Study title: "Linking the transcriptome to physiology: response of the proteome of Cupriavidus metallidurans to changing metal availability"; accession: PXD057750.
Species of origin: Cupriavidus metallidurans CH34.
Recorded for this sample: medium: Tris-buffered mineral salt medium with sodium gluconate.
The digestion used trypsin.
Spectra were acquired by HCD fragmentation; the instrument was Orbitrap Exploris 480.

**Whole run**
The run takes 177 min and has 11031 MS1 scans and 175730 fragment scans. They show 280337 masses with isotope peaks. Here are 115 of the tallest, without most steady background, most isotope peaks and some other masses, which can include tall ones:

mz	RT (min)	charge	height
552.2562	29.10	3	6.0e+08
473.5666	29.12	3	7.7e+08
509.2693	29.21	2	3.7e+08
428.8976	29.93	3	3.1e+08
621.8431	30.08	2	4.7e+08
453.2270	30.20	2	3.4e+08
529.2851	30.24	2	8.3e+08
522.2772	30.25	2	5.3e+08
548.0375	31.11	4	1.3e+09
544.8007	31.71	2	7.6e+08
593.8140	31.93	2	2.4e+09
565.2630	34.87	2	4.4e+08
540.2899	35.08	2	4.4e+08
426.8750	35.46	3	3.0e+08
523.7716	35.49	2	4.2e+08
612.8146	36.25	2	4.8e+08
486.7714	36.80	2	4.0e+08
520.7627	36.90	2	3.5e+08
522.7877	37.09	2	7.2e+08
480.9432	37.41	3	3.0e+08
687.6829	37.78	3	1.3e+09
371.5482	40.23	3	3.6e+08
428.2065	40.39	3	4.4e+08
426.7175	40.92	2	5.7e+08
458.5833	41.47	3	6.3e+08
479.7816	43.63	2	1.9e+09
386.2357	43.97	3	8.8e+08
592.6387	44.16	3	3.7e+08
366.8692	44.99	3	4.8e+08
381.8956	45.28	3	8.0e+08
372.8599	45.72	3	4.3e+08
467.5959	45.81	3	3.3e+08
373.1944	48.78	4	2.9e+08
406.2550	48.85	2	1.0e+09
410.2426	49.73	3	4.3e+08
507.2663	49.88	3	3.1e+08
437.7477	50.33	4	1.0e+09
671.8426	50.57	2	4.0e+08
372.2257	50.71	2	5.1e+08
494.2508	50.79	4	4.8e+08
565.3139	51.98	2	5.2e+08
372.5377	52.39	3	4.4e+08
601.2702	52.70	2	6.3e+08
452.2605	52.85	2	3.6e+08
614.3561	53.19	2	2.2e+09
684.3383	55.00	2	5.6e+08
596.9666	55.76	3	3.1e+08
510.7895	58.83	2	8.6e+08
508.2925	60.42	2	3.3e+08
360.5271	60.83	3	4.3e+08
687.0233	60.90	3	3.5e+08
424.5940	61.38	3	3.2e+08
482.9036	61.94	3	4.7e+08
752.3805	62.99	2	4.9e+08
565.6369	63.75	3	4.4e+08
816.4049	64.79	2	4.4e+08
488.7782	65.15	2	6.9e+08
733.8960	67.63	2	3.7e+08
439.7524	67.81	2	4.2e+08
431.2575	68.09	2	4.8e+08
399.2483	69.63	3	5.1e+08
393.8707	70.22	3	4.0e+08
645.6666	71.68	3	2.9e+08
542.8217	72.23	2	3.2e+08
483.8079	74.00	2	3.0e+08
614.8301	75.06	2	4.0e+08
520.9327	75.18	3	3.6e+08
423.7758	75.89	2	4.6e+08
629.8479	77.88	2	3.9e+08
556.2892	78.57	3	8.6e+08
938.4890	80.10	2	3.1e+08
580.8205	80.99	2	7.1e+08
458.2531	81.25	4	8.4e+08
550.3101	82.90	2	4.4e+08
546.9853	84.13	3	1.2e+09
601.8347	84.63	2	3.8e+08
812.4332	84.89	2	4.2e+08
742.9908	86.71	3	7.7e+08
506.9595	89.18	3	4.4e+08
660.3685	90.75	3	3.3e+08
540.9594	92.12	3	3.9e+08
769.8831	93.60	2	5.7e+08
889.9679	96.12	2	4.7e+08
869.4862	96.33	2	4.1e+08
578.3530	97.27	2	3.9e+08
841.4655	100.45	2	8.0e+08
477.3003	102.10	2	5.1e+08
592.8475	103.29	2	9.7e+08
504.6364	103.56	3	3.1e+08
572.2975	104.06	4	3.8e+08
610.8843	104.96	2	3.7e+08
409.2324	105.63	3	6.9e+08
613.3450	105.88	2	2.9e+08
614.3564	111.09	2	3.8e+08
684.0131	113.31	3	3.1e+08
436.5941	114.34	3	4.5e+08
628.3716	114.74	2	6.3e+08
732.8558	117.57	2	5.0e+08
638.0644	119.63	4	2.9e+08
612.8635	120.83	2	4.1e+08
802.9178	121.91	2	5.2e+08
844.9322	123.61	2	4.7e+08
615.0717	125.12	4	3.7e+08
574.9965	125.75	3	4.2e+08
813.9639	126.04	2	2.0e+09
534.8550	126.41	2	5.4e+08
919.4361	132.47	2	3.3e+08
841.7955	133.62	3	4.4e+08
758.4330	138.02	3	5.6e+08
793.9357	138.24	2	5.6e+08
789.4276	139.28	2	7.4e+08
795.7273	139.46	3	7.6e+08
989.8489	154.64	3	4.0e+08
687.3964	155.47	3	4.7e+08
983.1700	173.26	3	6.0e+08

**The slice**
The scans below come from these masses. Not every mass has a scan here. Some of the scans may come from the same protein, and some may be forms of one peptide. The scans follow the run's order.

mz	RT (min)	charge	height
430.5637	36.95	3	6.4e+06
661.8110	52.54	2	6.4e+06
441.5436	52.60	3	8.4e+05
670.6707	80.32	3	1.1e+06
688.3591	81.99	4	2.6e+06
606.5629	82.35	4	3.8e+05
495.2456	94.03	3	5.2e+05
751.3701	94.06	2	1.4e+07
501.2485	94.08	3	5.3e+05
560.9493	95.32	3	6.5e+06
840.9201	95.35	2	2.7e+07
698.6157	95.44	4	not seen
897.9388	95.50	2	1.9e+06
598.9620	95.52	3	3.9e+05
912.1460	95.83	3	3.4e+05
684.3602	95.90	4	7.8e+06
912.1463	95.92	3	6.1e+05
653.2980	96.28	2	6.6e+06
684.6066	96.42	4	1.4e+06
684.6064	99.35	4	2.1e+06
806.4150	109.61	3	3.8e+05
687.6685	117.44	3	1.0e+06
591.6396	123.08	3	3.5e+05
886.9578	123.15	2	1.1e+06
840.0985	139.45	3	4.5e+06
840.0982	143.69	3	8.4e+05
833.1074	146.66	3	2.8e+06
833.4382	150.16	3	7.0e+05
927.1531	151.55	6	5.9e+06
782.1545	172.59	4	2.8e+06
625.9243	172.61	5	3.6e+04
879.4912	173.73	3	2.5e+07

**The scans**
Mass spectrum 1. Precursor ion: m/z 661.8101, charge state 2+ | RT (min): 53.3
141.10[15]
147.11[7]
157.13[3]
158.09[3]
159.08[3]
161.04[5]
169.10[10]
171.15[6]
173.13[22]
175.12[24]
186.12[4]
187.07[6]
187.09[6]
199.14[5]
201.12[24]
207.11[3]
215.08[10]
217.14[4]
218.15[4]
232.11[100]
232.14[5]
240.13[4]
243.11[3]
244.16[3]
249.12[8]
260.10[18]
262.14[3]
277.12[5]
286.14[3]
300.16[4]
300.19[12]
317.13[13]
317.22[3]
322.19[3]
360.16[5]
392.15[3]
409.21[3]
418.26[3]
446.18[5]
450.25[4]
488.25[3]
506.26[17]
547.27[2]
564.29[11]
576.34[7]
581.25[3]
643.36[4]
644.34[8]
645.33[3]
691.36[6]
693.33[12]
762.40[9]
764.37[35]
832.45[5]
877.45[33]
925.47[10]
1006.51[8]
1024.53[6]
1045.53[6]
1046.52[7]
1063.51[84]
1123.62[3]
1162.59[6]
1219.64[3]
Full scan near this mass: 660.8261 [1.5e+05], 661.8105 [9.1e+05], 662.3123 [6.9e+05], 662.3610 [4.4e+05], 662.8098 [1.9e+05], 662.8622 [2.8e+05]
Peaks accounted for: {"175.12": "y1", "322.19": "y2", "450.25": "y3", "564.29": "y4", "693.33": "y5", "764.37": "y6", "877.45": "y7", "1063.51": "y9", "1162.59": "y10", "260.10": "b2", "317.13": "b3", "158.09": "y1-NH3", "547.27": "y4-NH3", "232.11": "a2", "159.08": "internal GE-CO", "187.07": "internal GE", "243.11": "internal NQ", "286.14": "internal VGE", "300.16": "internal GEL"}
Interpretation: C[+57.0215]VGELAENQFR, very strong
Source protein: DNA-directed RNA polymerase subunit beta (rpoB, Q1LI20)

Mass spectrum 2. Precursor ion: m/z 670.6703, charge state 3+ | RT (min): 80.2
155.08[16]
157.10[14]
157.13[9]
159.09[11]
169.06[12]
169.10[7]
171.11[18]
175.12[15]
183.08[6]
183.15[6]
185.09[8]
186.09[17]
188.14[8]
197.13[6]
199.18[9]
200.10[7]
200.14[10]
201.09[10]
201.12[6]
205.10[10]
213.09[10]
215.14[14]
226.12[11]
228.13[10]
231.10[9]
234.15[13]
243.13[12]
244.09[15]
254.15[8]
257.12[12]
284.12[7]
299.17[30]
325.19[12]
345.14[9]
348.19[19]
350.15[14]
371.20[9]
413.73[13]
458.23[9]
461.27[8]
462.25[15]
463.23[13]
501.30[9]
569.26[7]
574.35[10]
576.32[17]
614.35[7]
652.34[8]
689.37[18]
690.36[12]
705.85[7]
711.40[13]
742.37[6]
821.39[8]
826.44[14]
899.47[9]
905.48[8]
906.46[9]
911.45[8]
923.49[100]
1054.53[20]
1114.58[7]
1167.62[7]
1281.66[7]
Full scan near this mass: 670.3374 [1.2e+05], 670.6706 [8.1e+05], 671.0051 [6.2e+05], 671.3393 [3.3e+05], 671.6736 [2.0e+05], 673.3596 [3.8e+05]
Peaks accounted for: {"234.15": "y2", "348.19": "y3", "461.27": "y4", "574.35": "y5", "689.37": "y6", "826.44": "y7", "413.73": "y7^2", "923.49": "y8", "462.25": "y8^2", "1054.53": "y9", "1167.62": "y10", "1281.66": "y11", "705.85": "y12^2", "171.11": "b2", "299.17": "b3", "905.48": "y8-H2O", "906.46": "y8-NH3", "911.45": "y16-H2O^2", "183.08": "internal AE-H2O", "186.09": "internal GQ", "200.10": "internal QA", "200.14": "internal NL-CO", "201.09": "internal AE", "213.09": "internal ET-H2O", "228.13": "internal NL", "231.10": "internal ET", "244.09": "internal EN", "257.12": "internal GQA", "345.14": "internal TEN", "350.15": "internal PHD", "576.32": "internal PHDLI", "690.36": "internal PHDLIN"}
Interpretation: LGQAETENLMPHDLINSK, very strong
Source protein: DNA-directed RNA polymerase subunit beta (rpoB, Q1LI20)

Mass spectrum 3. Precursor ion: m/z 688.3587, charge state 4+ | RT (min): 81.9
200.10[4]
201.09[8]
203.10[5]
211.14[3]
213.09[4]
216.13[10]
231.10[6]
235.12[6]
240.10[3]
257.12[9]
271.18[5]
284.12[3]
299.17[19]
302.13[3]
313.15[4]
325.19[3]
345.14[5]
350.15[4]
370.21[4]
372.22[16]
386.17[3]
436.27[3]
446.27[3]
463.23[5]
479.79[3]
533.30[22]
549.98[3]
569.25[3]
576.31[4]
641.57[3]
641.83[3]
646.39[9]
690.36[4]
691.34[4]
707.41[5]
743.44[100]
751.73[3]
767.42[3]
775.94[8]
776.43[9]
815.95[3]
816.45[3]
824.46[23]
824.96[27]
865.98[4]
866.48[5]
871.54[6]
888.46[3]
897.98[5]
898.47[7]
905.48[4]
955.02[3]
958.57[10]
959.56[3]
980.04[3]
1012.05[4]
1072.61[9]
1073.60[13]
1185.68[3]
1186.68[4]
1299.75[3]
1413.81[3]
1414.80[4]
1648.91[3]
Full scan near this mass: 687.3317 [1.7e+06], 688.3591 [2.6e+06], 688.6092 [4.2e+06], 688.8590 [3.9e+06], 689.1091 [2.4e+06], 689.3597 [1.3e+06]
Peaks accounted for: {"446.27": "y4", "533.30": "y5", "646.39": "y6", "743.44": "y7", "372.22": "y7^2", "871.54": "y8", "436.27": "y8^2", "958.57": "y9", "479.79": "y9^2", "1072.61": "y10", "1413.81": "y13", "707.41": "y13^2", "775.94": "y14^2", "824.46": "y15^2", "549.98": "y15^3", "897.98": "y16^2", "299.17": "b3", "370.21": "b4", "767.42": "y14-NH3^2", "815.95": "y15-NH3^2", "865.98": "y16-CH4SO^2", "271.18": "a3", "200.10": "internal QA", "201.09": "internal AE", "203.10": "internal ET-CO", "211.14": "internal PI", "213.09": "internal ET-H2O", "216.13": "internal SK", "231.10": "internal ET", "235.12": "internal PH", "257.12": "internal GQA", "284.12": "internal AET-H2O", "302.13": "internal AET", "345.14": "internal TEN", "350.15": "internal PHD", "386.17": "internal GQAE", "463.23": "internal PHDL", "576.31": "internal PHDLI", "690.36": "internal PHDLIN", "816.45": "y15-NH3^2 13C", "824.96": "y15^2 13C", "866.48": "y16-CH4SO^2 13C", "1414.80": "y13 13C"}
Interpretation: LGQAETENLM[+15.9949]PHDLINSKPISSAIR, very strong
Source protein: DNA-directed RNA polymerase subunit beta (rpoB, Q1LI20)

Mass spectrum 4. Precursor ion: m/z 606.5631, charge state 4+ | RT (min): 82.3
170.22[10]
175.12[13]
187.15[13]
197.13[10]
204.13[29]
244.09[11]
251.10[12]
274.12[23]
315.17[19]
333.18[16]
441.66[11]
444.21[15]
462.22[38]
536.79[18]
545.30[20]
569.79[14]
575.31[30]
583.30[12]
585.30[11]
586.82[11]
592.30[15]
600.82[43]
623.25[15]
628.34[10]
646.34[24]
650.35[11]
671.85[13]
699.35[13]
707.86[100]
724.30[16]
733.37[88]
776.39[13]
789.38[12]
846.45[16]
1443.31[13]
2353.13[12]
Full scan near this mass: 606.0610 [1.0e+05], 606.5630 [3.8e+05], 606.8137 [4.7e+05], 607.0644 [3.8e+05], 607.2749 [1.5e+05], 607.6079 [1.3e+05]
Peaks accounted for: {"204.13": "y2", "333.18": "y3", "462.22": "y4", "575.31": "y5", "646.34": "y6", "733.37": "y7", "846.45": "y8", "536.79": "b9^2", "600.82": "b10^2", "650.35": "b11^2", "707.86": "b12^2", "789.38": "b13^2", "315.17": "y3-H2O", "444.21": "y4-H2O", "628.34": "y6-H2O", "592.30": "b10-NH3^2", "699.35": "b12-NH3^2", "244.09": "internal EN"}
Interpretation: K[+57.0215]VENSKLTDQVDYLSAIEEGK, very weak; alternatively KVENSK[+57.0215]LTDQVDYLSAIEEGK, very weak; alternatively [+57.0215]-KVENSKLTDQVDYLSAIEEGK, very weak
Source protein: DNA-directed RNA polymerase subunit beta (rpoB, Q1LI20), if the peptide is right

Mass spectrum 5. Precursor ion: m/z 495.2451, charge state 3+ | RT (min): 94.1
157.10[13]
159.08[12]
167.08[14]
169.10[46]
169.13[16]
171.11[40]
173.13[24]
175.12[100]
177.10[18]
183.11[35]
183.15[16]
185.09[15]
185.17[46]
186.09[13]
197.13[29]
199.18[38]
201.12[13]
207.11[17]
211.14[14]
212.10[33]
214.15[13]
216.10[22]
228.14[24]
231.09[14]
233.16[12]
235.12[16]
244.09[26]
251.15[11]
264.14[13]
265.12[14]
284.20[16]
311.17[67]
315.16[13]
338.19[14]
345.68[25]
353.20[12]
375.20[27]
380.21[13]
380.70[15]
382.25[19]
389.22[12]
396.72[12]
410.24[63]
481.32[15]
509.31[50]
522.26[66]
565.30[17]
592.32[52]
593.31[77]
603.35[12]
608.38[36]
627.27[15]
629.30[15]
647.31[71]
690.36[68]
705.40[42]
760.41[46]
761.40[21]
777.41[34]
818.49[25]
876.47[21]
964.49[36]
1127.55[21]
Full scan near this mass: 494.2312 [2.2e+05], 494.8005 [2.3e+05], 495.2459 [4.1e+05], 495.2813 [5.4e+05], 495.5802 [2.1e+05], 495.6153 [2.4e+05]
Peaks accounted for: {"175.12": "y1", "338.19": "y2", "647.31": "y5", "760.41": "y6", "380.70": "y6^2", "964.49": "y8", "1127.55": "y9", "228.14": "b2", "629.30": "y5-H2O", "315.16": "y5-H2O^2"}
Interpretation: LNEYGFLET[-18.0106]PYR, moderate; alternatively LNEYGFLE[-18.0106]TPYR, very weak
Source protein: DNA-directed RNA polymerase subunit beta (rpoB, Q1LI20)

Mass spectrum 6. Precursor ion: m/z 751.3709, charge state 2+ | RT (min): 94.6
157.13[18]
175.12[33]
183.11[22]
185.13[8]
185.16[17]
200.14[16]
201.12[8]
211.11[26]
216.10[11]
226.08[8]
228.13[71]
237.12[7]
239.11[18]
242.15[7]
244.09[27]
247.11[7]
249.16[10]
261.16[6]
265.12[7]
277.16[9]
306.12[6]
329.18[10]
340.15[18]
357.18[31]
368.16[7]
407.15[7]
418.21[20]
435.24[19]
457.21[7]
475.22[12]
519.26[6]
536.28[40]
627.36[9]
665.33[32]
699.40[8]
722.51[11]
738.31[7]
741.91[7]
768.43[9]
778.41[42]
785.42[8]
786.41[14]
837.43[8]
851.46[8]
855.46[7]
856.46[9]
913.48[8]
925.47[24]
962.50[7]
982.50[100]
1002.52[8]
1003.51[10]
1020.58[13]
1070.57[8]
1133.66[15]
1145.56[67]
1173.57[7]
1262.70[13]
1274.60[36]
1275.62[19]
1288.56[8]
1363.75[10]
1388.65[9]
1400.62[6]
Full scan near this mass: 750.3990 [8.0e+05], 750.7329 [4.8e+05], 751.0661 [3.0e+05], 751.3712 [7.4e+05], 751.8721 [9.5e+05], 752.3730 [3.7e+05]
Peaks accounted for: {"175.12": "y1", "435.24": "y3", "536.28": "y4", "665.33": "y5", "778.41": "y6", "925.47": "y7", "982.50": "y8", "1145.56": "y9", "1274.60": "y10", "1388.65": "y11", "228.13": "b2", "357.18": "b3", "837.43": "b7", "418.21": "y3-NH3", "519.26": "y4-NH3", "211.11": "b2-NH3", "340.15": "b3-NH3", "200.14": "a2", "329.18": "a3", "216.10": "internal NE-CO", "226.08": "internal NE-H2O", "244.09": "internal NE", "261.16": "internal FL", "407.15": "internal NEY"}
Interpretation: LNEYGFLETPYR, very strong
Source protein: DNA-directed RNA polymerase subunit beta (rpoB, Q1LI20)
Likely interfering peptide: AGLKPSDVSFIGVGASAGAVAAM[+15.9949]R/3 at m/z 750.06, with b3 242.15, b8 768.43, b9 855.46, b10 1002.52

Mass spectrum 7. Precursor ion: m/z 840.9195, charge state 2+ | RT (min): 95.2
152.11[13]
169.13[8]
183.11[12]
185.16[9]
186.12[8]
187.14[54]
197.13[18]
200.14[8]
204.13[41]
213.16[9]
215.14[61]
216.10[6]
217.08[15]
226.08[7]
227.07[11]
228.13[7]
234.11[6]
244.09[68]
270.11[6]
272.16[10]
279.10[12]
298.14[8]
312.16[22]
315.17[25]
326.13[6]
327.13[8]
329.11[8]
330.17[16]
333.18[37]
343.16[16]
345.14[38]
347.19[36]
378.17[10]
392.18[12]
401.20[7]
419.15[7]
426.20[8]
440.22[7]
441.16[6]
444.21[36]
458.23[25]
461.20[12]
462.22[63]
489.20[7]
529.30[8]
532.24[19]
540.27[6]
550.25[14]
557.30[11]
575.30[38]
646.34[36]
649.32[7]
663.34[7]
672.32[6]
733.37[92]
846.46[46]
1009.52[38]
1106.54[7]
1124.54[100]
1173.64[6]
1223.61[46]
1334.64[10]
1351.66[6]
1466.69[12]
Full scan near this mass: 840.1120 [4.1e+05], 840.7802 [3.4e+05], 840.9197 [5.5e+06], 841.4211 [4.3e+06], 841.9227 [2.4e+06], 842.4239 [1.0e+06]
Peaks accounted for: {"204.13": "y2", "333.18": "y3", "462.22": "y4", "575.30": "y5", "646.34": "y6", "733.37": "y7", "846.46": "y8", "1009.52": "y9", "1124.54": "y10", "1223.61": "y11", "1351.66": "y12", "1466.69": "y13", "215.14": "b2", "330.17": "b3", "557.30": "b5", "672.32": "b6", "1106.54": "b10", "186.12": "y2-H2O", "315.17": "y3-H2O", "444.21": "y4-H2O", "1334.64": "y12-NH3", "197.13": "b2-H2O", "312.16": "b3-H2O", "440.22": "b4-H2O", "187.14": "a2", "529.30": "a5", "200.14": "internal QV-CO", "216.10": "internal DQ-CO", "217.08": "internal TD", "228.13": "internal QV", "244.09": "internal DQ", "272.16": "internal LSA", "279.10": "internal DY", "327.13": "internal TDQ-H2O", "343.16": "internal DQV", "345.14": "internal TDQ", "378.17": "internal VDY", "392.18": "internal DYL", "401.20": "internal SAIE"}
Interpretation: LTDQVDYLSAIEEGK, very strong
Source protein: DNA-directed RNA polymerase subunit beta (rpoB, Q1LI20)

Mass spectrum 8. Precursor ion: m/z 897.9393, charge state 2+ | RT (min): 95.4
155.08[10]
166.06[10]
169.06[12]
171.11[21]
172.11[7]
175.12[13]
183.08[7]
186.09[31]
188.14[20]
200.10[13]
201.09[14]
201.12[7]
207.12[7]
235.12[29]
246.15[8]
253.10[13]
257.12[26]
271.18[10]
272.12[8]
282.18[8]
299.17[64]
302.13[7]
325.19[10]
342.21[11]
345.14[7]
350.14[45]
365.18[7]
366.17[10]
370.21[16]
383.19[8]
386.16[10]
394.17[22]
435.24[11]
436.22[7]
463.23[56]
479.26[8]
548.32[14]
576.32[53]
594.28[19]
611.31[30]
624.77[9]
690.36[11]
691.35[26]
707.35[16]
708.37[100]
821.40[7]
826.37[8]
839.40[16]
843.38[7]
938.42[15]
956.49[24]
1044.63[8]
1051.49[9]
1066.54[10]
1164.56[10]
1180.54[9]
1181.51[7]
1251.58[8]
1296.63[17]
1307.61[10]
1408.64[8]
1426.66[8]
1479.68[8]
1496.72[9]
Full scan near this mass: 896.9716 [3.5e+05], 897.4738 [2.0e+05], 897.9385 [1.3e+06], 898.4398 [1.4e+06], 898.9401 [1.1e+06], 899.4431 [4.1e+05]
Against scan 2, this peptide measures about 215.13 Da lighter. The peaks in common include scan 2's b2 and b3. Shifted by that mass: scan 2's y4 to 246.15 (y2 here), y7 to 611.31 (y5 here), y8 to 708.37 (y6 here), y9 to 839.40 (y7 here), y11 to 1066.54 (y9 here).
Peaks accounted for: {"246.15": "y2", "611.31": "y5", "708.37": "y6", "839.40": "y7", "1066.54": "y9", "1296.63": "y11", "1496.72": "y13", "171.11": "b2", "299.17": "b3", "370.21": "b4", "843.38": "b8", "342.21": "y3-NH3", "594.28": "y5-NH3", "690.36": "y6-H2O", "691.35": "y6-NH3", "821.40": "y7-H2O", "1408.64": "y12-NH3", "1479.68": "y13-NH3", "826.37": "b8-NH3", "271.18": "a3", "257.12": "internal GQA", "302.13": "internal AET", "345.14": "internal TEN", "350.14": "internal PHD", "386.16": "internal GQAE", "463.23": "internal PHDL", "479.26": "internal HDLI", "576.32": "internal PHDLI"}
Interpretation: LGQAETENLMPHDLIN, very strong
Source protein: DNA-directed RNA polymerase subunit beta (rpoB, Q1LI20)

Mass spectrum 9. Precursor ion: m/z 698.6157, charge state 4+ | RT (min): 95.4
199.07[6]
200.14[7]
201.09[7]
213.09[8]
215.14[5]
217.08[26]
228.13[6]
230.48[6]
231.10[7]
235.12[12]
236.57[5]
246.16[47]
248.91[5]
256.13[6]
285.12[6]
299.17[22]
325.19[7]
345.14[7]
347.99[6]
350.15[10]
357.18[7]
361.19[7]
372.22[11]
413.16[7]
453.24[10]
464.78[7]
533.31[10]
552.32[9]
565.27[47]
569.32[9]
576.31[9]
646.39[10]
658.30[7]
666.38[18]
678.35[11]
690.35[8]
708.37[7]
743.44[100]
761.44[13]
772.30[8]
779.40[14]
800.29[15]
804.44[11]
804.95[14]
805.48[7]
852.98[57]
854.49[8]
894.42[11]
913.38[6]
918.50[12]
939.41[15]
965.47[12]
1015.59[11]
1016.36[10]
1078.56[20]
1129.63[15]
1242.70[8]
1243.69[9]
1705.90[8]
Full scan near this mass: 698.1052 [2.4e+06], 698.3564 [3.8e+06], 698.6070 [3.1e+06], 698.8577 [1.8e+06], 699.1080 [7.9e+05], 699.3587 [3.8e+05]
Peaks accounted for: {"533.31": "y5", "646.39": "y6", "743.44": "y7", "372.22": "y7^2", "464.78": "y8^2", "1015.59": "y9", "1129.63": "y10", "1242.70": "y11", "804.44": "y14^2", "852.98": "y15^2", "918.50": "y16^2", "299.17": "b3", "345.14": "internal TEN", "350.15": "internal PHD", "357.18": "internal ENL", "576.31": "internal PHDLI", "1243.69": "y11 13C"}
Interpretation: LGQAETENLMPHDLINSK[+57.0215]PISSAIR, weak
Source protein: DNA-directed RNA polymerase subunit beta (rpoB, Q1LI20), if the peptide is right

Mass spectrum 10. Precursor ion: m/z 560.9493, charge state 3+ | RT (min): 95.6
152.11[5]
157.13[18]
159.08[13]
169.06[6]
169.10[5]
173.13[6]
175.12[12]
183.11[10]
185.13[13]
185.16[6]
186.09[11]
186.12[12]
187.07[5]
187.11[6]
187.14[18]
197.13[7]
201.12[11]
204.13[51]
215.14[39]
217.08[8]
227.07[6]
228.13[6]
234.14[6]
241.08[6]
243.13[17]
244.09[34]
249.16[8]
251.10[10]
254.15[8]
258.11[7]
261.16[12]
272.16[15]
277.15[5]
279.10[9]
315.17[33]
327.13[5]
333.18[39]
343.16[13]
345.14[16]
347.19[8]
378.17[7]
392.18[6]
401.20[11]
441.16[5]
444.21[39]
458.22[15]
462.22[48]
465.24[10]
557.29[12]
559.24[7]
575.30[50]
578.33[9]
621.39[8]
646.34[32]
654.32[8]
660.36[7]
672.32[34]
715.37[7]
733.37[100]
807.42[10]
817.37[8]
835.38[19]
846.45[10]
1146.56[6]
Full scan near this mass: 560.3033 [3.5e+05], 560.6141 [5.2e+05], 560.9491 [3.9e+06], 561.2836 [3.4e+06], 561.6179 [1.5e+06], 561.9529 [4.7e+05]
The same neutral mass as scan 7, in a different charge state and at about the same time. The peaks in common include that scan's b6, y2, y3, y4, y5, y6, y7 and y8.
Peaks accounted for: {"204.13": "y2", "333.18": "y3", "462.22": "y4", "575.30": "y5", "646.34": "y6", "733.37": "y7", "846.45": "y8", "215.14": "b2", "557.29": "b5", "672.32": "b6", "835.38": "b7", "186.12": "y2-H2O", "187.11": "y2-NH3", "315.17": "y3-H2O", "444.21": "y4-H2O", "715.37": "y7-H2O", "197.13": "b2-H2O", "817.37": "b7-H2O", "187.14": "a2", "157.13": "internal AI-CO", "159.08": "internal SA", "169.06": "internal EG-H2O", "173.13": "internal LS-CO", "183.11": "internal LS-H2O", "185.13": "internal AI", "187.07": "internal EG", "201.12": "internal LS", "217.08": "internal TD", "228.13": "internal QV", "243.13": "internal IE", "244.09": "internal DQ", "249.16": "internal YL-CO", "251.10": "internal DY-CO", "254.15": "internal LSA-H2O", "272.16": "internal LSA", "277.15": "internal YL", "279.10": "internal DY", "327.13": "internal TDQ-H2O", "343.16": "internal DQV", "345.14": "internal TDQ", "378.17": "internal VDY", "392.18": "internal DYL", "401.20": "internal SAIE"}
Interpretation: LTDQVDYLSAIEEGK, very strong
Source protein: DNA-directed RNA polymerase subunit beta (rpoB, Q1LI20)

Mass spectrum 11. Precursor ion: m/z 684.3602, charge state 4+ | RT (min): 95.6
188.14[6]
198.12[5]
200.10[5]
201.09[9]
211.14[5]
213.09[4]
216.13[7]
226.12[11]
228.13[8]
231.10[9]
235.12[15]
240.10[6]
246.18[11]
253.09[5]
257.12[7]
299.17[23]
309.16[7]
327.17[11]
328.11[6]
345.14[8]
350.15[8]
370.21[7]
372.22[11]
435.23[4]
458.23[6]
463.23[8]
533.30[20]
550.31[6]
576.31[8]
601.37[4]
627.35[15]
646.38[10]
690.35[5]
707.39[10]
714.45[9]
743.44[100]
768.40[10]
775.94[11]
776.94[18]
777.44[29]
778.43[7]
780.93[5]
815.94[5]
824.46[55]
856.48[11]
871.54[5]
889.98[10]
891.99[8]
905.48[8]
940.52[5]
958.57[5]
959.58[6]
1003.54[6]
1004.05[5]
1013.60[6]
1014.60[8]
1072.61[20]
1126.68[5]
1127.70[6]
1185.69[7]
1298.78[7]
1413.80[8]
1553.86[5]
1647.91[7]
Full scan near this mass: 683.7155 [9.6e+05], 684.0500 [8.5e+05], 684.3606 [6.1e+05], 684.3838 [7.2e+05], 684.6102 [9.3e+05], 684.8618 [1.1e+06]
Compared with scan 3, this peptide measures about 15.99 Da lighter. Recurring here: scan 3's y7, y7^2, y8, y9, y10, y13, y14^2 and y15^2. Moved by the same mass, divided by the ion's charge: scan 3's y16^2 to 889.98.
Peaks accounted for: {"533.30": "y5", "646.38": "y6", "743.44": "y7", "372.22": "y7^2", "871.54": "y8", "958.57": "y9", "1072.61": "y10", "1185.69": "y11", "1298.78": "y12", "1413.80": "y13", "775.94": "y14^2", "1647.91": "y15", "824.46": "y15^2", "889.98": "y16^2", "1003.54": "y18^2", "299.17": "b3", "370.21": "b4", "815.94": "y15-NH3^2", "188.14": "internal SK-CO", "198.12": "internal SK-H2O", "200.10": "internal QA", "201.09": "internal AE", "211.14": "internal PI", "213.09": "internal ET-H2O", "216.13": "internal SK", "228.13": "internal NL", "231.10": "internal ET", "235.12": "internal PH", "253.09": "internal HD", "257.12": "internal GQA", "345.14": "internal TEN", "350.15": "internal PHD", "458.23": "internal TENL", "463.23": "internal PHDL", "576.31": "internal PHDLI", "690.35": "internal PHDLIN"}
Interpretation: LGQAETENLMPHDLINSKPISSAIR, very strong
Source protein: DNA-directed RNA polymerase subunit beta (rpoB, Q1LI20)

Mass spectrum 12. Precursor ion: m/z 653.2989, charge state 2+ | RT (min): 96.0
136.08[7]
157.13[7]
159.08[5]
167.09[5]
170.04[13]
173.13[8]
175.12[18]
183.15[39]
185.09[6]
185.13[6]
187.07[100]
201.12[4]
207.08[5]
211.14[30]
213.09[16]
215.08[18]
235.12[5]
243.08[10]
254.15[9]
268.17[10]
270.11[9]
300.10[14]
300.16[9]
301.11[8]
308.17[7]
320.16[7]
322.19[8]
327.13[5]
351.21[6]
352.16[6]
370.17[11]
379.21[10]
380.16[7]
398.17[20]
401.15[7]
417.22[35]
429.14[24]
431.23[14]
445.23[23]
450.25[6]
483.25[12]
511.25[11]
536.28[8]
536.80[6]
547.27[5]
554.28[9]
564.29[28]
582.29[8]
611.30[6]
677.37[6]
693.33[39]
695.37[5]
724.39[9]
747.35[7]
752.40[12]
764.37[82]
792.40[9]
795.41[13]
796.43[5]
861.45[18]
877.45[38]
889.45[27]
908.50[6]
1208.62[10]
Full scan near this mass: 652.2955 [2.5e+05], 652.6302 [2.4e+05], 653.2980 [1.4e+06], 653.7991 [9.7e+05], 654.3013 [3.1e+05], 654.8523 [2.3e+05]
Compared with scan 1, the neutral mass is about 17.02 Da lighter. Shared peaks include that scan's y1, y2, y3, y4, y5, y6 and y7. Shifted by that mass: that scan's b2 to 243.08, b3 to 300.10.
Peaks accounted for: {"175.12": "y1", "322.19": "y2", "450.25": "y3", "564.29": "y4", "693.33": "y5", "764.37": "y6", "877.45": "y7", "243.08": "b2", "300.10": "b3", "429.14": "b4", "547.27": "y4-NH3", "747.35": "y6-NH3", "215.08": "a2", "401.15": "a4", "300.16": "internal GEL"}
Interpretation: C[+39.9949]VGELAENQFR, moderate
Source protein: DNA-directed RNA polymerase subunit beta (rpoB, Q1LI20), if the peptide is right

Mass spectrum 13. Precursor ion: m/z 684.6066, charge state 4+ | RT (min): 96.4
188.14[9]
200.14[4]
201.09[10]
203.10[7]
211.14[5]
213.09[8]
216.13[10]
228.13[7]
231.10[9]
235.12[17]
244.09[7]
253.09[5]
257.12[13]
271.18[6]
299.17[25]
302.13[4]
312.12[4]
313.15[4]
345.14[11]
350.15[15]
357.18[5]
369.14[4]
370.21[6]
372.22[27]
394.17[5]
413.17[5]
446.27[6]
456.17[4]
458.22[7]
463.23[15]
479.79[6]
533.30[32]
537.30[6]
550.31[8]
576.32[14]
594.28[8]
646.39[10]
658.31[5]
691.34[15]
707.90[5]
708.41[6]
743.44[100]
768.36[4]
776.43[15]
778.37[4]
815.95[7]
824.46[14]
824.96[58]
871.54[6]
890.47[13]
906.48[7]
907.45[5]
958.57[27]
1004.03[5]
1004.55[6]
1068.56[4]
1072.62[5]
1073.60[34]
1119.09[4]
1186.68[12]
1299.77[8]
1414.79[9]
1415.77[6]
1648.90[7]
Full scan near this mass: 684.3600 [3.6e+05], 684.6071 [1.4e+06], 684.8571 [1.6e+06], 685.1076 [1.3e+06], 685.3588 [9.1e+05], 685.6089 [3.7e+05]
Compared with scan 11, the neutral mass is about 0.99 Da heavier. Shared peaks include scan 11's b3, b4, y5, y6, y7, y7^2, y8 and y9. Moved by the same mass, divided by the ion's charge: that scan's y10 to 1073.60, y11 to 1186.68, y12 to 1299.77, y13 to 1414.79, y14^2 to 776.43.
Peaks accounted for: {"446.27": "y4", "533.30": "y5", "646.39": "y6", "743.44": "y7", "372.22": "y7^2", "871.54": "y8", "958.57": "y9", "479.79": "y9^2", "1073.60": "y10", "537.30": "y10^2", "1186.68": "y11", "1299.77": "y12", "1414.79": "y13", "707.90": "y13^2", "776.43": "y14^2", "1648.90": "y15", "824.96": "y15^2", "550.31": "y15^3", "890.47": "y16^2", "1004.03": "y18^2", "1068.56": "y19^2", "1119.09": "y20^2", "299.17": "b3", "370.21": "b4", "815.95": "y15-H2O^2", "271.18": "a3", "188.14": "internal SK-CO", "200.14": "internal NL-CO", "201.09": "internal AE", "203.10": "internal ET-CO", "211.14": "internal PI", "213.09": "internal ET-H2O", "216.13": "internal SK", "228.13": "internal NL", "231.10": "internal ET", "235.12": "internal PH", "244.09": "internal EN", "253.09": "internal HD", "257.12": "internal GQA", "302.13": "internal AET", "345.14": "internal TEN", "350.15": "internal PHD", "357.18": "internal ENL", "458.22": "internal TENL", "463.23": "internal PHDL", "576.32": "internal PHDLI", "691.34": "internal PHDLIN[+0.9840]", "708.41": "y13^2 13C"}
Interpretation: LGQAETENLMPHDLIN[+0.9840]SKPISSAIR, very strong
Source protein: DNA-directed RNA polymerase subunit beta (rpoB, Q1LI20)

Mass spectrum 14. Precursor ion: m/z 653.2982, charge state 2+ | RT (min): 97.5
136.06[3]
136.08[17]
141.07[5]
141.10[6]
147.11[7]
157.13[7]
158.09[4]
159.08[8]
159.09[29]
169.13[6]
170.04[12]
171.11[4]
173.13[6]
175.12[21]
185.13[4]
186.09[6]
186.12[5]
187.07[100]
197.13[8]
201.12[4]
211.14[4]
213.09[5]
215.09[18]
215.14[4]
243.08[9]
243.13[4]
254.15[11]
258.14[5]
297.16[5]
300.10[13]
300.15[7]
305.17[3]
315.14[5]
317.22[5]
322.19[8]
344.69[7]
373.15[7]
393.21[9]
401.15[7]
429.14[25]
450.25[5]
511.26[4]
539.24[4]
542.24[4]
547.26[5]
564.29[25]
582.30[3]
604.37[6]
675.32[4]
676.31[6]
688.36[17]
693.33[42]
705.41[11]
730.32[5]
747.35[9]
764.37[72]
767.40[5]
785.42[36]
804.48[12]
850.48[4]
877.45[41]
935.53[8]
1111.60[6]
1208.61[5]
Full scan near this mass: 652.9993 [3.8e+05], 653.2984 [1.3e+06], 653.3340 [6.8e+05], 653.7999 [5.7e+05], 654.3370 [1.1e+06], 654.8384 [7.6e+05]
Against scan 1, this peptide measures about 17.02 Da lighter. The peaks in common include that scan's y1, y2, y4, y5, y6 and y7. Moved by the same mass: that scan's b2 to 243.08, b3 to 300.10.
Peaks accounted for: {"175.12": "y1", "322.19": "y2", "564.29": "y4", "693.33": "y5", "764.37": "y6", "877.45": "y7", "243.08": "b2", "300.10": "b3", "429.14": "b4", "158.09": "y1-NH3", "675.32": "y5-H2O", "676.31": "y5-NH3", "747.35": "y6-NH3", "215.09": "a2", "401.15": "a4", "157.13": "internal LA-CO", "159.08": "internal GE-CO", "185.13": "internal LA", "187.07": "internal GE", "215.14": "internal EL-CO", "243.13": "internal EL", "300.15": "internal GEL"}
Interpretation: C[+39.9949]VGELAENQFR, moderate
Source protein: DNA-directed RNA polymerase subunit beta (rpoB, Q1LI20), if the peptide is right

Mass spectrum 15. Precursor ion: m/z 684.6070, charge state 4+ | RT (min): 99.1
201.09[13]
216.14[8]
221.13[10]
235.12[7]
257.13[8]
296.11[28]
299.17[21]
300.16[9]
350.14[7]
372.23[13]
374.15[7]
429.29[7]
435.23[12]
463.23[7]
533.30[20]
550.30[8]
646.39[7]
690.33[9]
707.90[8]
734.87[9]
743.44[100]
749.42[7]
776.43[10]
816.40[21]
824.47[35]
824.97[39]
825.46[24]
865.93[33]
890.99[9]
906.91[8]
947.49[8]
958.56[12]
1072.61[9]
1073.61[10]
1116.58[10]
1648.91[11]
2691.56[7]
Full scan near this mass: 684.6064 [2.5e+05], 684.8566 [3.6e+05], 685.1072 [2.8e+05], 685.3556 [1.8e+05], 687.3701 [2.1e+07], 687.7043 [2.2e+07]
The same precursor as scan 13, but 3 min later. The peaks in common include that scan's y7^2, y9, y10, y13^2, y14^2, y15, y15^2 and y15^3.
Peaks accounted for: {"533.30": "y5", "646.39": "y6", "743.44": "y7", "372.23": "y7^2", "958.56": "y9", "1073.61": "y10", "707.90": "y13^2", "776.43": "y14^2", "1648.91": "y15", "824.97": "y15^2", "550.30": "y15^3", "299.17": "b3", "201.09": "internal AE", "216.14": "internal SK", "235.12": "internal PH", "257.13": "internal GQA", "463.23": "internal PHDL"}
Interpretation: LGQAETENLMPHDLIN[+0.9840]SKPISSAIR, strong
Source protein: DNA-directed RNA polymerase subunit beta (rpoB, Q1LI20)

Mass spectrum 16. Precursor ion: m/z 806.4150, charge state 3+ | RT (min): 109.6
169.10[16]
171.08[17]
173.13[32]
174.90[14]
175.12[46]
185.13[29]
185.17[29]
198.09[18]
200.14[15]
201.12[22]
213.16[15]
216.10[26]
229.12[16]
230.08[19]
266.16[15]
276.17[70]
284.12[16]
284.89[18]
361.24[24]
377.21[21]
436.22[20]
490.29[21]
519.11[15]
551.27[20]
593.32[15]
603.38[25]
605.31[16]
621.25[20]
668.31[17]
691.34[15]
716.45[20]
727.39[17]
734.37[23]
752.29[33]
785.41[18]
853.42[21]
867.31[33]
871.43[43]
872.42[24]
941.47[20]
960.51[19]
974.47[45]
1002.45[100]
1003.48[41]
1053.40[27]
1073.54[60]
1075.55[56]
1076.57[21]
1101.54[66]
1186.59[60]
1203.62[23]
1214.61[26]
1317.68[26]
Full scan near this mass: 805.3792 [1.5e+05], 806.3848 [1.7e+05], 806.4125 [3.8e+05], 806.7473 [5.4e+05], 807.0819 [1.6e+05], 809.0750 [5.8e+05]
Peaks accounted for: {"361.24": "y3", "490.29": "y4", "603.38": "y5", "716.45": "y6", "960.51": "y8", "1075.55": "y9", "1203.62": "y10", "201.12": "b2", "871.43": "b9", "436.22": "b9^2", "1002.45": "b10", "1101.54": "b11", "551.27": "b11^2", "1214.61": "b12", "1186.59": "y10-NH3", "853.42": "b9-H2O", "173.13": "a2", "974.47": "a10", "1073.54": "a11", "185.17": "internal VL-CO", "213.16": "internal VL", "229.12": "internal DI"}
Interpretation: LSRPSGEGSMVLQDEDILETIK, very strong
Source protein: DNA-directed RNA polymerase subunit beta (rpoB, Q1LI20)

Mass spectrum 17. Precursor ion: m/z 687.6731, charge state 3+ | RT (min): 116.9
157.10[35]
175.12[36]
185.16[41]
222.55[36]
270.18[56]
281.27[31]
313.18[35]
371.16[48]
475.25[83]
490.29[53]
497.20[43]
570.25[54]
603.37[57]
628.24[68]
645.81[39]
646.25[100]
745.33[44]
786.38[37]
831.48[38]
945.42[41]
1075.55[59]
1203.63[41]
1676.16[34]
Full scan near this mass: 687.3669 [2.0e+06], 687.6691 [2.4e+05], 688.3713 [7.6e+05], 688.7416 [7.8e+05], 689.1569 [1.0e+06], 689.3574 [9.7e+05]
Against scan 16, the neutral mass is about 356.23 Da lighter. Shared peaks include scan 16's y4, y5, y9 and y10.
Peaks accounted for: {"490.29": "y4", "603.37": "y5", "831.48": "y7", "1075.55": "y9", "1203.63": "y10", "371.16": "b4", "646.25": "b7", "745.33": "b8", "497.20": "b6-H2O", "628.24": "b7-H2O", "157.10": "a2"}
Interpretation: PSGEGSMVLQDEDILETIK, strong
Source protein: DNA-directed RNA polymerase subunit beta (rpoB, Q1LI20)

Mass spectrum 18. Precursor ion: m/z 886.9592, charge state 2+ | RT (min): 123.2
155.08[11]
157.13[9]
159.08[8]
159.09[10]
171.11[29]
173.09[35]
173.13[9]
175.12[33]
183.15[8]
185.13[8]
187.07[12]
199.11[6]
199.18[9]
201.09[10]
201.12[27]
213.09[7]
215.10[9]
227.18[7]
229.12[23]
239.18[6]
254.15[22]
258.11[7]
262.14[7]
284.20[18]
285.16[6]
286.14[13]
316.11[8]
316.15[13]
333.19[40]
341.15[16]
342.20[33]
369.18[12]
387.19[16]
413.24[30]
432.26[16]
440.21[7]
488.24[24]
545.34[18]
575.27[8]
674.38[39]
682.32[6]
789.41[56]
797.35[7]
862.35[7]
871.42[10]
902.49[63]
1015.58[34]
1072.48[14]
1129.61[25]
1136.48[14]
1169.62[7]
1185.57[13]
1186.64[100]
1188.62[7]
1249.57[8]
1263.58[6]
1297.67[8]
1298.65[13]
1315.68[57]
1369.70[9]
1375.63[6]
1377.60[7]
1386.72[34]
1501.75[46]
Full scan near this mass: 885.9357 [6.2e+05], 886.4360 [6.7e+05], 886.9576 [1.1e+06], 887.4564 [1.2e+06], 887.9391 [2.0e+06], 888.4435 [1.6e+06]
Peaks accounted for: {"175.12": "y1", "333.19": "y3", "432.26": "y4", "545.34": "y5", "674.38": "y6", "789.41": "y7", "902.49": "y8", "1015.58": "y9", "1129.61": "y10", "1186.64": "y11", "1315.68": "y12", "1386.72": "y13", "1501.75": "y14", "173.09": "b2", "387.19": "b4", "871.42": "b9", "1169.62": "y11-NH3", "1297.67": "y12-H2O", "1298.65": "y12-NH3", "1369.70": "y13-NH3", "155.08": "b2-H2O", "254.15": "b3-H2O", "369.18": "b4-H2O", "440.21": "b5-H2O", "159.08": "internal SA", "173.13": "internal TV-CO", "187.07": "internal DA", "199.18": "internal LI-CO", "201.09": "internal AE", "201.12": "internal TV", "215.10": "internal VD", "227.18": "internal LI", "229.12": "internal ID", "258.11": "internal AEG", "285.16": "internal GNL", "286.14": "internal VDA", "316.11": "internal DAE", "316.15": "internal TVD", "342.20": "internal LID"}
Interpretation: ATVDAEGNLIDELVSAR, very strong
Source protein: DNA-directed RNA polymerase subunit beta (rpoB, Q1LI20)

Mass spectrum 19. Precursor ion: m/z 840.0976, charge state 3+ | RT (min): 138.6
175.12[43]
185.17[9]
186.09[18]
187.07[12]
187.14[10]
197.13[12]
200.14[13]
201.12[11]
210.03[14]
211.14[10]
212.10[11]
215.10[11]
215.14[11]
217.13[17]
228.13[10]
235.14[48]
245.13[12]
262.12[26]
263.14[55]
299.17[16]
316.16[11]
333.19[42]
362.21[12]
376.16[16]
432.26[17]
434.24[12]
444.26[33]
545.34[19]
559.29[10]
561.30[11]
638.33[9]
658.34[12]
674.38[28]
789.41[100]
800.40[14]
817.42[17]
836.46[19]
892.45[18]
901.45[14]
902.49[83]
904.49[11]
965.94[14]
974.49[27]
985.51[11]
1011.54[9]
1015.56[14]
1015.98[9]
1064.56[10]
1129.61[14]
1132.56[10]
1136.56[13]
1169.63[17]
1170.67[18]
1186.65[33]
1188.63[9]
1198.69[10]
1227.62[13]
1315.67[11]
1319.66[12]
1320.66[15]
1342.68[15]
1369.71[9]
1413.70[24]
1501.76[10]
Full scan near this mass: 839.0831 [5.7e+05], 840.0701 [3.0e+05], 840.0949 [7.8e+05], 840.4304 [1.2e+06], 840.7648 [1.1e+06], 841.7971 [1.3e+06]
Compared with scan 18, the neutral mass is about 745.37 Da heavier. Shared peaks include scan 18's y6, y7, y8, y9, y10, y11, y12 and y14. Moved by the same mass: scan 18's b4 to 1132.56 (b11 here).
Peaks accounted for: {"175.12": "y1", "333.19": "y3", "432.26": "y4", "545.34": "y5", "674.38": "y6", "789.41": "y7", "902.49": "y8", "1015.56": "y9", "1129.61": "y10", "1186.65": "y11", "1315.67": "y12", "658.34": "y12^2", "1501.76": "y14", "263.14": "b2", "362.21": "b3", "561.30": "b5", "817.42": "b8", "1132.56": "b11", "316.16": "y3-NH3", "1169.63": "y11-NH3", "1369.71": "y13-NH3", "245.13": "b2-H2O", "800.40": "b8-NH3", "901.45": "b9-NH3", "235.14": "a2", "186.09": "internal AN", "187.07": "internal DA", "200.14": "internal NL-CO", "201.12": "internal TV", "215.10": "internal VD", "228.13": "internal NL", "299.17": "internal VAQ"}
Interpretation: YVVAQANATVDAEGNLIDELVSAR, very strong
Source protein: DNA-directed RNA polymerase subunit beta (rpoB, Q1LI20)

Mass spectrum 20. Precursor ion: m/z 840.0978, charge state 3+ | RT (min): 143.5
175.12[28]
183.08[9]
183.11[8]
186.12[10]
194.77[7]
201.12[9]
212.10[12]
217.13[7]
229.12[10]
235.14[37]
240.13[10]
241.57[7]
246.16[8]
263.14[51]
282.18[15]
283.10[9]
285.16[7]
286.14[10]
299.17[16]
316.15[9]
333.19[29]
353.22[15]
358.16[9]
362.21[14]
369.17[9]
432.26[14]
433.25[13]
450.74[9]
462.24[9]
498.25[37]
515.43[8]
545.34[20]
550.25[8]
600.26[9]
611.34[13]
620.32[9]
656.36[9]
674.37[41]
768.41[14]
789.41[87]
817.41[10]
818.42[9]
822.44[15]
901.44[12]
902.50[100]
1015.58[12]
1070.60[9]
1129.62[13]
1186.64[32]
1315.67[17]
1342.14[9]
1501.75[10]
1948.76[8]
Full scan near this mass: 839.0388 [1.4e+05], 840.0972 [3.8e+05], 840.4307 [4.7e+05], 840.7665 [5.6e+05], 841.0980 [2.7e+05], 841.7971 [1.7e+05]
Same precursor as scan 19, but 5 min later. Recurring here: scan 19's y6, y7, y8, y9, y10, y11, y12 and y14.
Peaks accounted for: {"175.12": "y1", "246.16": "y2", "333.19": "y3", "432.26": "y4", "545.34": "y5", "674.37": "y6", "789.41": "y7", "902.50": "y8", "1015.58": "y9", "1129.62": "y10", "1186.64": "y11", "1315.67": "y12", "1501.75": "y14", "263.14": "b2", "362.21": "b3", "433.25": "b4", "817.41": "b8", "656.36": "y6-H2O", "901.44": "b9-NH3", "235.14": "a2", "183.11": "internal TV-H2O", "201.12": "internal TV", "229.12": "internal ID", "285.16": "internal GNL", "286.14": "internal VDA", "299.17": "internal VAQ", "358.16": "internal IDE"}
Interpretation: YVVAQANATVDAEGNLIDELVSAR, very strong
Source protein: DNA-directed RNA polymerase subunit beta (rpoB, Q1LI20)

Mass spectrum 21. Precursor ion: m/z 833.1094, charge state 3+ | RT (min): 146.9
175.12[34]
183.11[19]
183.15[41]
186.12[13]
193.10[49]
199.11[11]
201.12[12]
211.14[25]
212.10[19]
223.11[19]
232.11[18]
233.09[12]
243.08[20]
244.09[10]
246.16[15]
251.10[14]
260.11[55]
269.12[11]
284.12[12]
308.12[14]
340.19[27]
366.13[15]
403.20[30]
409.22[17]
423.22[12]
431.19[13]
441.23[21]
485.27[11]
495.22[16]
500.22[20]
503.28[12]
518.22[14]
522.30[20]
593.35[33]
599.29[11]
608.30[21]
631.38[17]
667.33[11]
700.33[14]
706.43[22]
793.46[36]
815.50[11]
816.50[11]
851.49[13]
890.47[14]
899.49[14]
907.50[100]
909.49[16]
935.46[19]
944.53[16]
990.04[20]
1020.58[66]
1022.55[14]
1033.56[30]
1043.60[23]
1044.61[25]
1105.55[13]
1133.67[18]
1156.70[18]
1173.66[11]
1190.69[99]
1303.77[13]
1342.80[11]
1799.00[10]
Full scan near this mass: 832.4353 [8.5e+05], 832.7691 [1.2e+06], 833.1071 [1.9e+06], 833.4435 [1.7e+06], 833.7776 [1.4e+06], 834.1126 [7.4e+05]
Peaks accounted for: {"175.12": "y1", "246.16": "y2", "409.22": "y3", "522.30": "y4", "593.35": "y5", "793.46": "y7", "907.50": "y8", "1020.58": "y9", "1133.67": "y10", "1190.69": "y11", "1303.77": "y12", "899.49": "y17^2", "260.11": "b2", "599.29": "b5", "700.33": "b6", "890.47": "y8-NH3", "1173.66": "y11-NH3", "232.11": "a2", "183.11": "internal SL-H2O", "183.15": "internal PI-CO", "199.11": "internal TP", "201.12": "internal SL", "211.14": "internal PI", "212.10": "internal PN", "269.12": "internal GPN", "284.12": "internal PEG", "340.19": "internal PIE", "441.23": "internal PIET", "495.22": "internal PEGPN", "500.22": "internal C[+57.0215]PIE", "608.30": "internal PEGPNI", "667.33": "internal PIETPE"}
Interpretation: VC[+57.0215]PIETPEGPNIGLINSLALYAR, very strong
Source protein: DNA-directed RNA polymerase subunit beta (rpoB, Q1LI20)

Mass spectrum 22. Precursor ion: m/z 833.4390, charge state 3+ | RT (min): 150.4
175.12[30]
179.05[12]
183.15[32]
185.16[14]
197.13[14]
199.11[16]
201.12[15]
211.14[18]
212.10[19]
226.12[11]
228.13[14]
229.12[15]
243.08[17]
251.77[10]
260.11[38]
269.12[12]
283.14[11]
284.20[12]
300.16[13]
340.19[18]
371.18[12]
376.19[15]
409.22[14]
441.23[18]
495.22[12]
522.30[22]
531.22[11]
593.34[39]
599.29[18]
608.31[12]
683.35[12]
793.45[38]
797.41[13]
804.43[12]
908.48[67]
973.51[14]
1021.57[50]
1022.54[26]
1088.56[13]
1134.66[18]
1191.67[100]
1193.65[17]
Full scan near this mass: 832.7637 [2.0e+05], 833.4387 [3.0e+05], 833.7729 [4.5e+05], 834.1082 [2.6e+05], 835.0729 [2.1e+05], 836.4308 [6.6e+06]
Against scan 21, the neutral mass is about 0.99 Da heavier. Shared peaks include scan 21's b2, b5, y1, y3, y4, y5 and y7. Shifted by that mass: scan 21's y8 to 908.48, y9 to 1021.57, y10 to 1134.66, y11 to 1191.67.
Peaks accounted for: {"175.12": "y1", "409.22": "y3", "522.30": "y4", "593.34": "y5", "793.45": "y7", "908.48": "y8", "1021.57": "y9", "1134.66": "y10", "1191.67": "y11", "260.11": "b2", "599.29": "b5", "183.15": "internal PI-CO", "199.11": "internal TP", "201.12": "internal SL", "211.14": "internal PI", "212.10": "internal PN", "228.13": "internal NI", "229.12": "internal IN[+0.9840]", "269.12": "internal GPN", "284.20": "internal IGL", "340.19": "internal PIE", "441.23": "internal PIET", "495.22": "internal PEGPN", "608.31": "internal PEGPNI"}
Interpretation: VC[+57.0215]PIETPEGPNIGLIN[+0.9840]SLALYAR, very strong
Source protein: DNA-directed RNA polymerase subunit beta (rpoB, Q1LI20)

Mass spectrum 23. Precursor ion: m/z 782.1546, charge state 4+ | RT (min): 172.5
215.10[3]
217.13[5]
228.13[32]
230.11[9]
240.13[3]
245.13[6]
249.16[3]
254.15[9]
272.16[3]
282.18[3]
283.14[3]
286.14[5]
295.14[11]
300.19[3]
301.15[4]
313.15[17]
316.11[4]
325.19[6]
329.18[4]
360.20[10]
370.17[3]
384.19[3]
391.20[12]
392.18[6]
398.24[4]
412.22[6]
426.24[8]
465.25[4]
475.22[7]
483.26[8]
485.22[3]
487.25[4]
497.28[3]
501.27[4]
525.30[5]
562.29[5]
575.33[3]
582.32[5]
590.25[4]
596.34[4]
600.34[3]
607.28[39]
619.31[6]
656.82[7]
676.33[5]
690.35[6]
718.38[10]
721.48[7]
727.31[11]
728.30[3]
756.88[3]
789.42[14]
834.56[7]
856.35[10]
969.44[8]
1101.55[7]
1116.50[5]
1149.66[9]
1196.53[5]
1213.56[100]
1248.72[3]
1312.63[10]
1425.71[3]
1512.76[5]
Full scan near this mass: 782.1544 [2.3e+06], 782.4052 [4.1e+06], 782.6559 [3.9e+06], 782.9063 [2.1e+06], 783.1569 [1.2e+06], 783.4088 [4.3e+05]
Peaks accounted for: {"360.20": "y3", "475.22": "y4", "590.25": "y5", "727.31": "y6", "856.35": "y7", "969.44": "y8", "485.22": "y8^2", "1116.50": "y9", "1213.56": "y10", "607.28": "y10^2", "1312.63": "y11", "656.82": "y11^2", "1425.71": "y12", "756.88": "y13^2", "228.13": "b2", "391.20": "b3", "619.31": "b5", "718.38": "b6", "789.42": "b7", "1101.55": "b10", "1196.53": "y10-NH3", "487.25": "b4-NH3", "215.10": "internal DV", "217.13": "internal PF-CO", "230.11": "internal SAA", "245.13": "internal PF", "254.15": "internal ASL-H2O", "272.16": "internal ASL", "282.18": "internal IVS-H2O", "286.14": "internal DVA", "295.14": "internal PSQ-H2O", "300.19": "internal IVS", "301.15": "internal SAAA", "313.15": "internal PSQ", "329.18": "internal SQI", "384.19": "internal APSQ", "426.24": "internal PSQI", "525.30": "internal PSQIV"}
Interpretation: VQYIDVAPSQIVSAAASLVPFLEHDDANR, very strong
Source protein: DNA-directed RNA polymerase subunit beta (rpoB, Q1LI20)

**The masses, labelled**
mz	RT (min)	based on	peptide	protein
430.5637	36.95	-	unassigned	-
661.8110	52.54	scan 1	C[+57.0215]VGELAENQFR	rpoB
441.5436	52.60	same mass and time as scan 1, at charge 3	C[+57.0215]VGELAENQFR	rpoB
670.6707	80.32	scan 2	LGQAETENLMPHDLINSK	rpoB
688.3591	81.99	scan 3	LGQAETENLM[+15.9949]PHDLINSKPISSAIR	rpoB
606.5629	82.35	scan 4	K[+57.0215]VENSKLTDQVDYLSAIEEGK (only a guess)	rpoB, if the peptide is right
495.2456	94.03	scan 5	LNEYGFLET[-18.0106]PYR (site uncertain)	rpoB
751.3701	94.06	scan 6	LNEYGFLETPYR	rpoB
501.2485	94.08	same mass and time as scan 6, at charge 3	LNEYGFLETPYR	rpoB
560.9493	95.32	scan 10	LTDQVDYLSAIEEGK	rpoB
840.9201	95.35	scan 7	LTDQVDYLSAIEEGK	rpoB
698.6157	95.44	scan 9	LGQAETENLMPHDLINSK[+57.0215]PISSAIR (only a guess)	rpoB, if the peptide is right
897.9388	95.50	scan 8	LGQAETENLMPHDLIN	rpoB
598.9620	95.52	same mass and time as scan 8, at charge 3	LGQAETENLMPHDLIN	rpoB
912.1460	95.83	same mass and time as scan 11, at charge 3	LGQAETENLMPHDLINSKPISSAIR	rpoB
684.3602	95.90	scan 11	LGQAETENLMPHDLINSKPISSAIR	rpoB
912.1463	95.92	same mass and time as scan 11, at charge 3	LGQAETENLMPHDLINSKPISSAIR	rpoB
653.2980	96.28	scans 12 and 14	C[+39.9949]VGELAENQFR (uncertain)	rpoB, if the peptide is right
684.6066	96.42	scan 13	LGQAETENLMPHDLIN[+0.9840]SKPISSAIR	rpoB
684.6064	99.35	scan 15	LGQAETENLMPHDLIN[+0.9840]SKPISSAIR	rpoB
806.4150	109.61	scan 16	LSRPSGEGSMVLQDEDILETIK	rpoB
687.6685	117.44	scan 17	PSGEGSMVLQDEDILETIK	rpoB
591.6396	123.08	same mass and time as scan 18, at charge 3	ATVDAEGNLIDELVSAR	rpoB
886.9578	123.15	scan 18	ATVDAEGNLIDELVSAR	rpoB
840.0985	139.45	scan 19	YVVAQANATVDAEGNLIDELVSAR	rpoB
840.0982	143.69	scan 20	YVVAQANATVDAEGNLIDELVSAR	rpoB
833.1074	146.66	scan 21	VC[+57.0215]PIETPEGPNIGLINSLALYAR	rpoB
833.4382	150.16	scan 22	VC[+57.0215]PIETPEGPNIGLIN[+0.9840]SLALYAR	rpoB
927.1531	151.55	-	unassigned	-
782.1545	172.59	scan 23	VQYIDVAPSQIVSAAASLVPFLEHDDANR	rpoB
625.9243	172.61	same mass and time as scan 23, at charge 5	VQYIDVAPSQIVSAAASLVPFLEHDDANR	rpoB
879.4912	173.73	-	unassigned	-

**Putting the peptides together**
- Scans 1, 2, 3, 5, 6, 7, 8, 10, 11, 13, 15, 16, 17, 18, 19, 20, 21, 22 and 23: 12 peptides of DNA-directed RNA polymerase subunit beta (rpoB, Q1LI20). These scans cover residues 413-434, 459-469, 483-507, 562-596, 603-641 and 656-684 of its 1368 residues. Scans 4, 9, 12 and 14 may belong here too.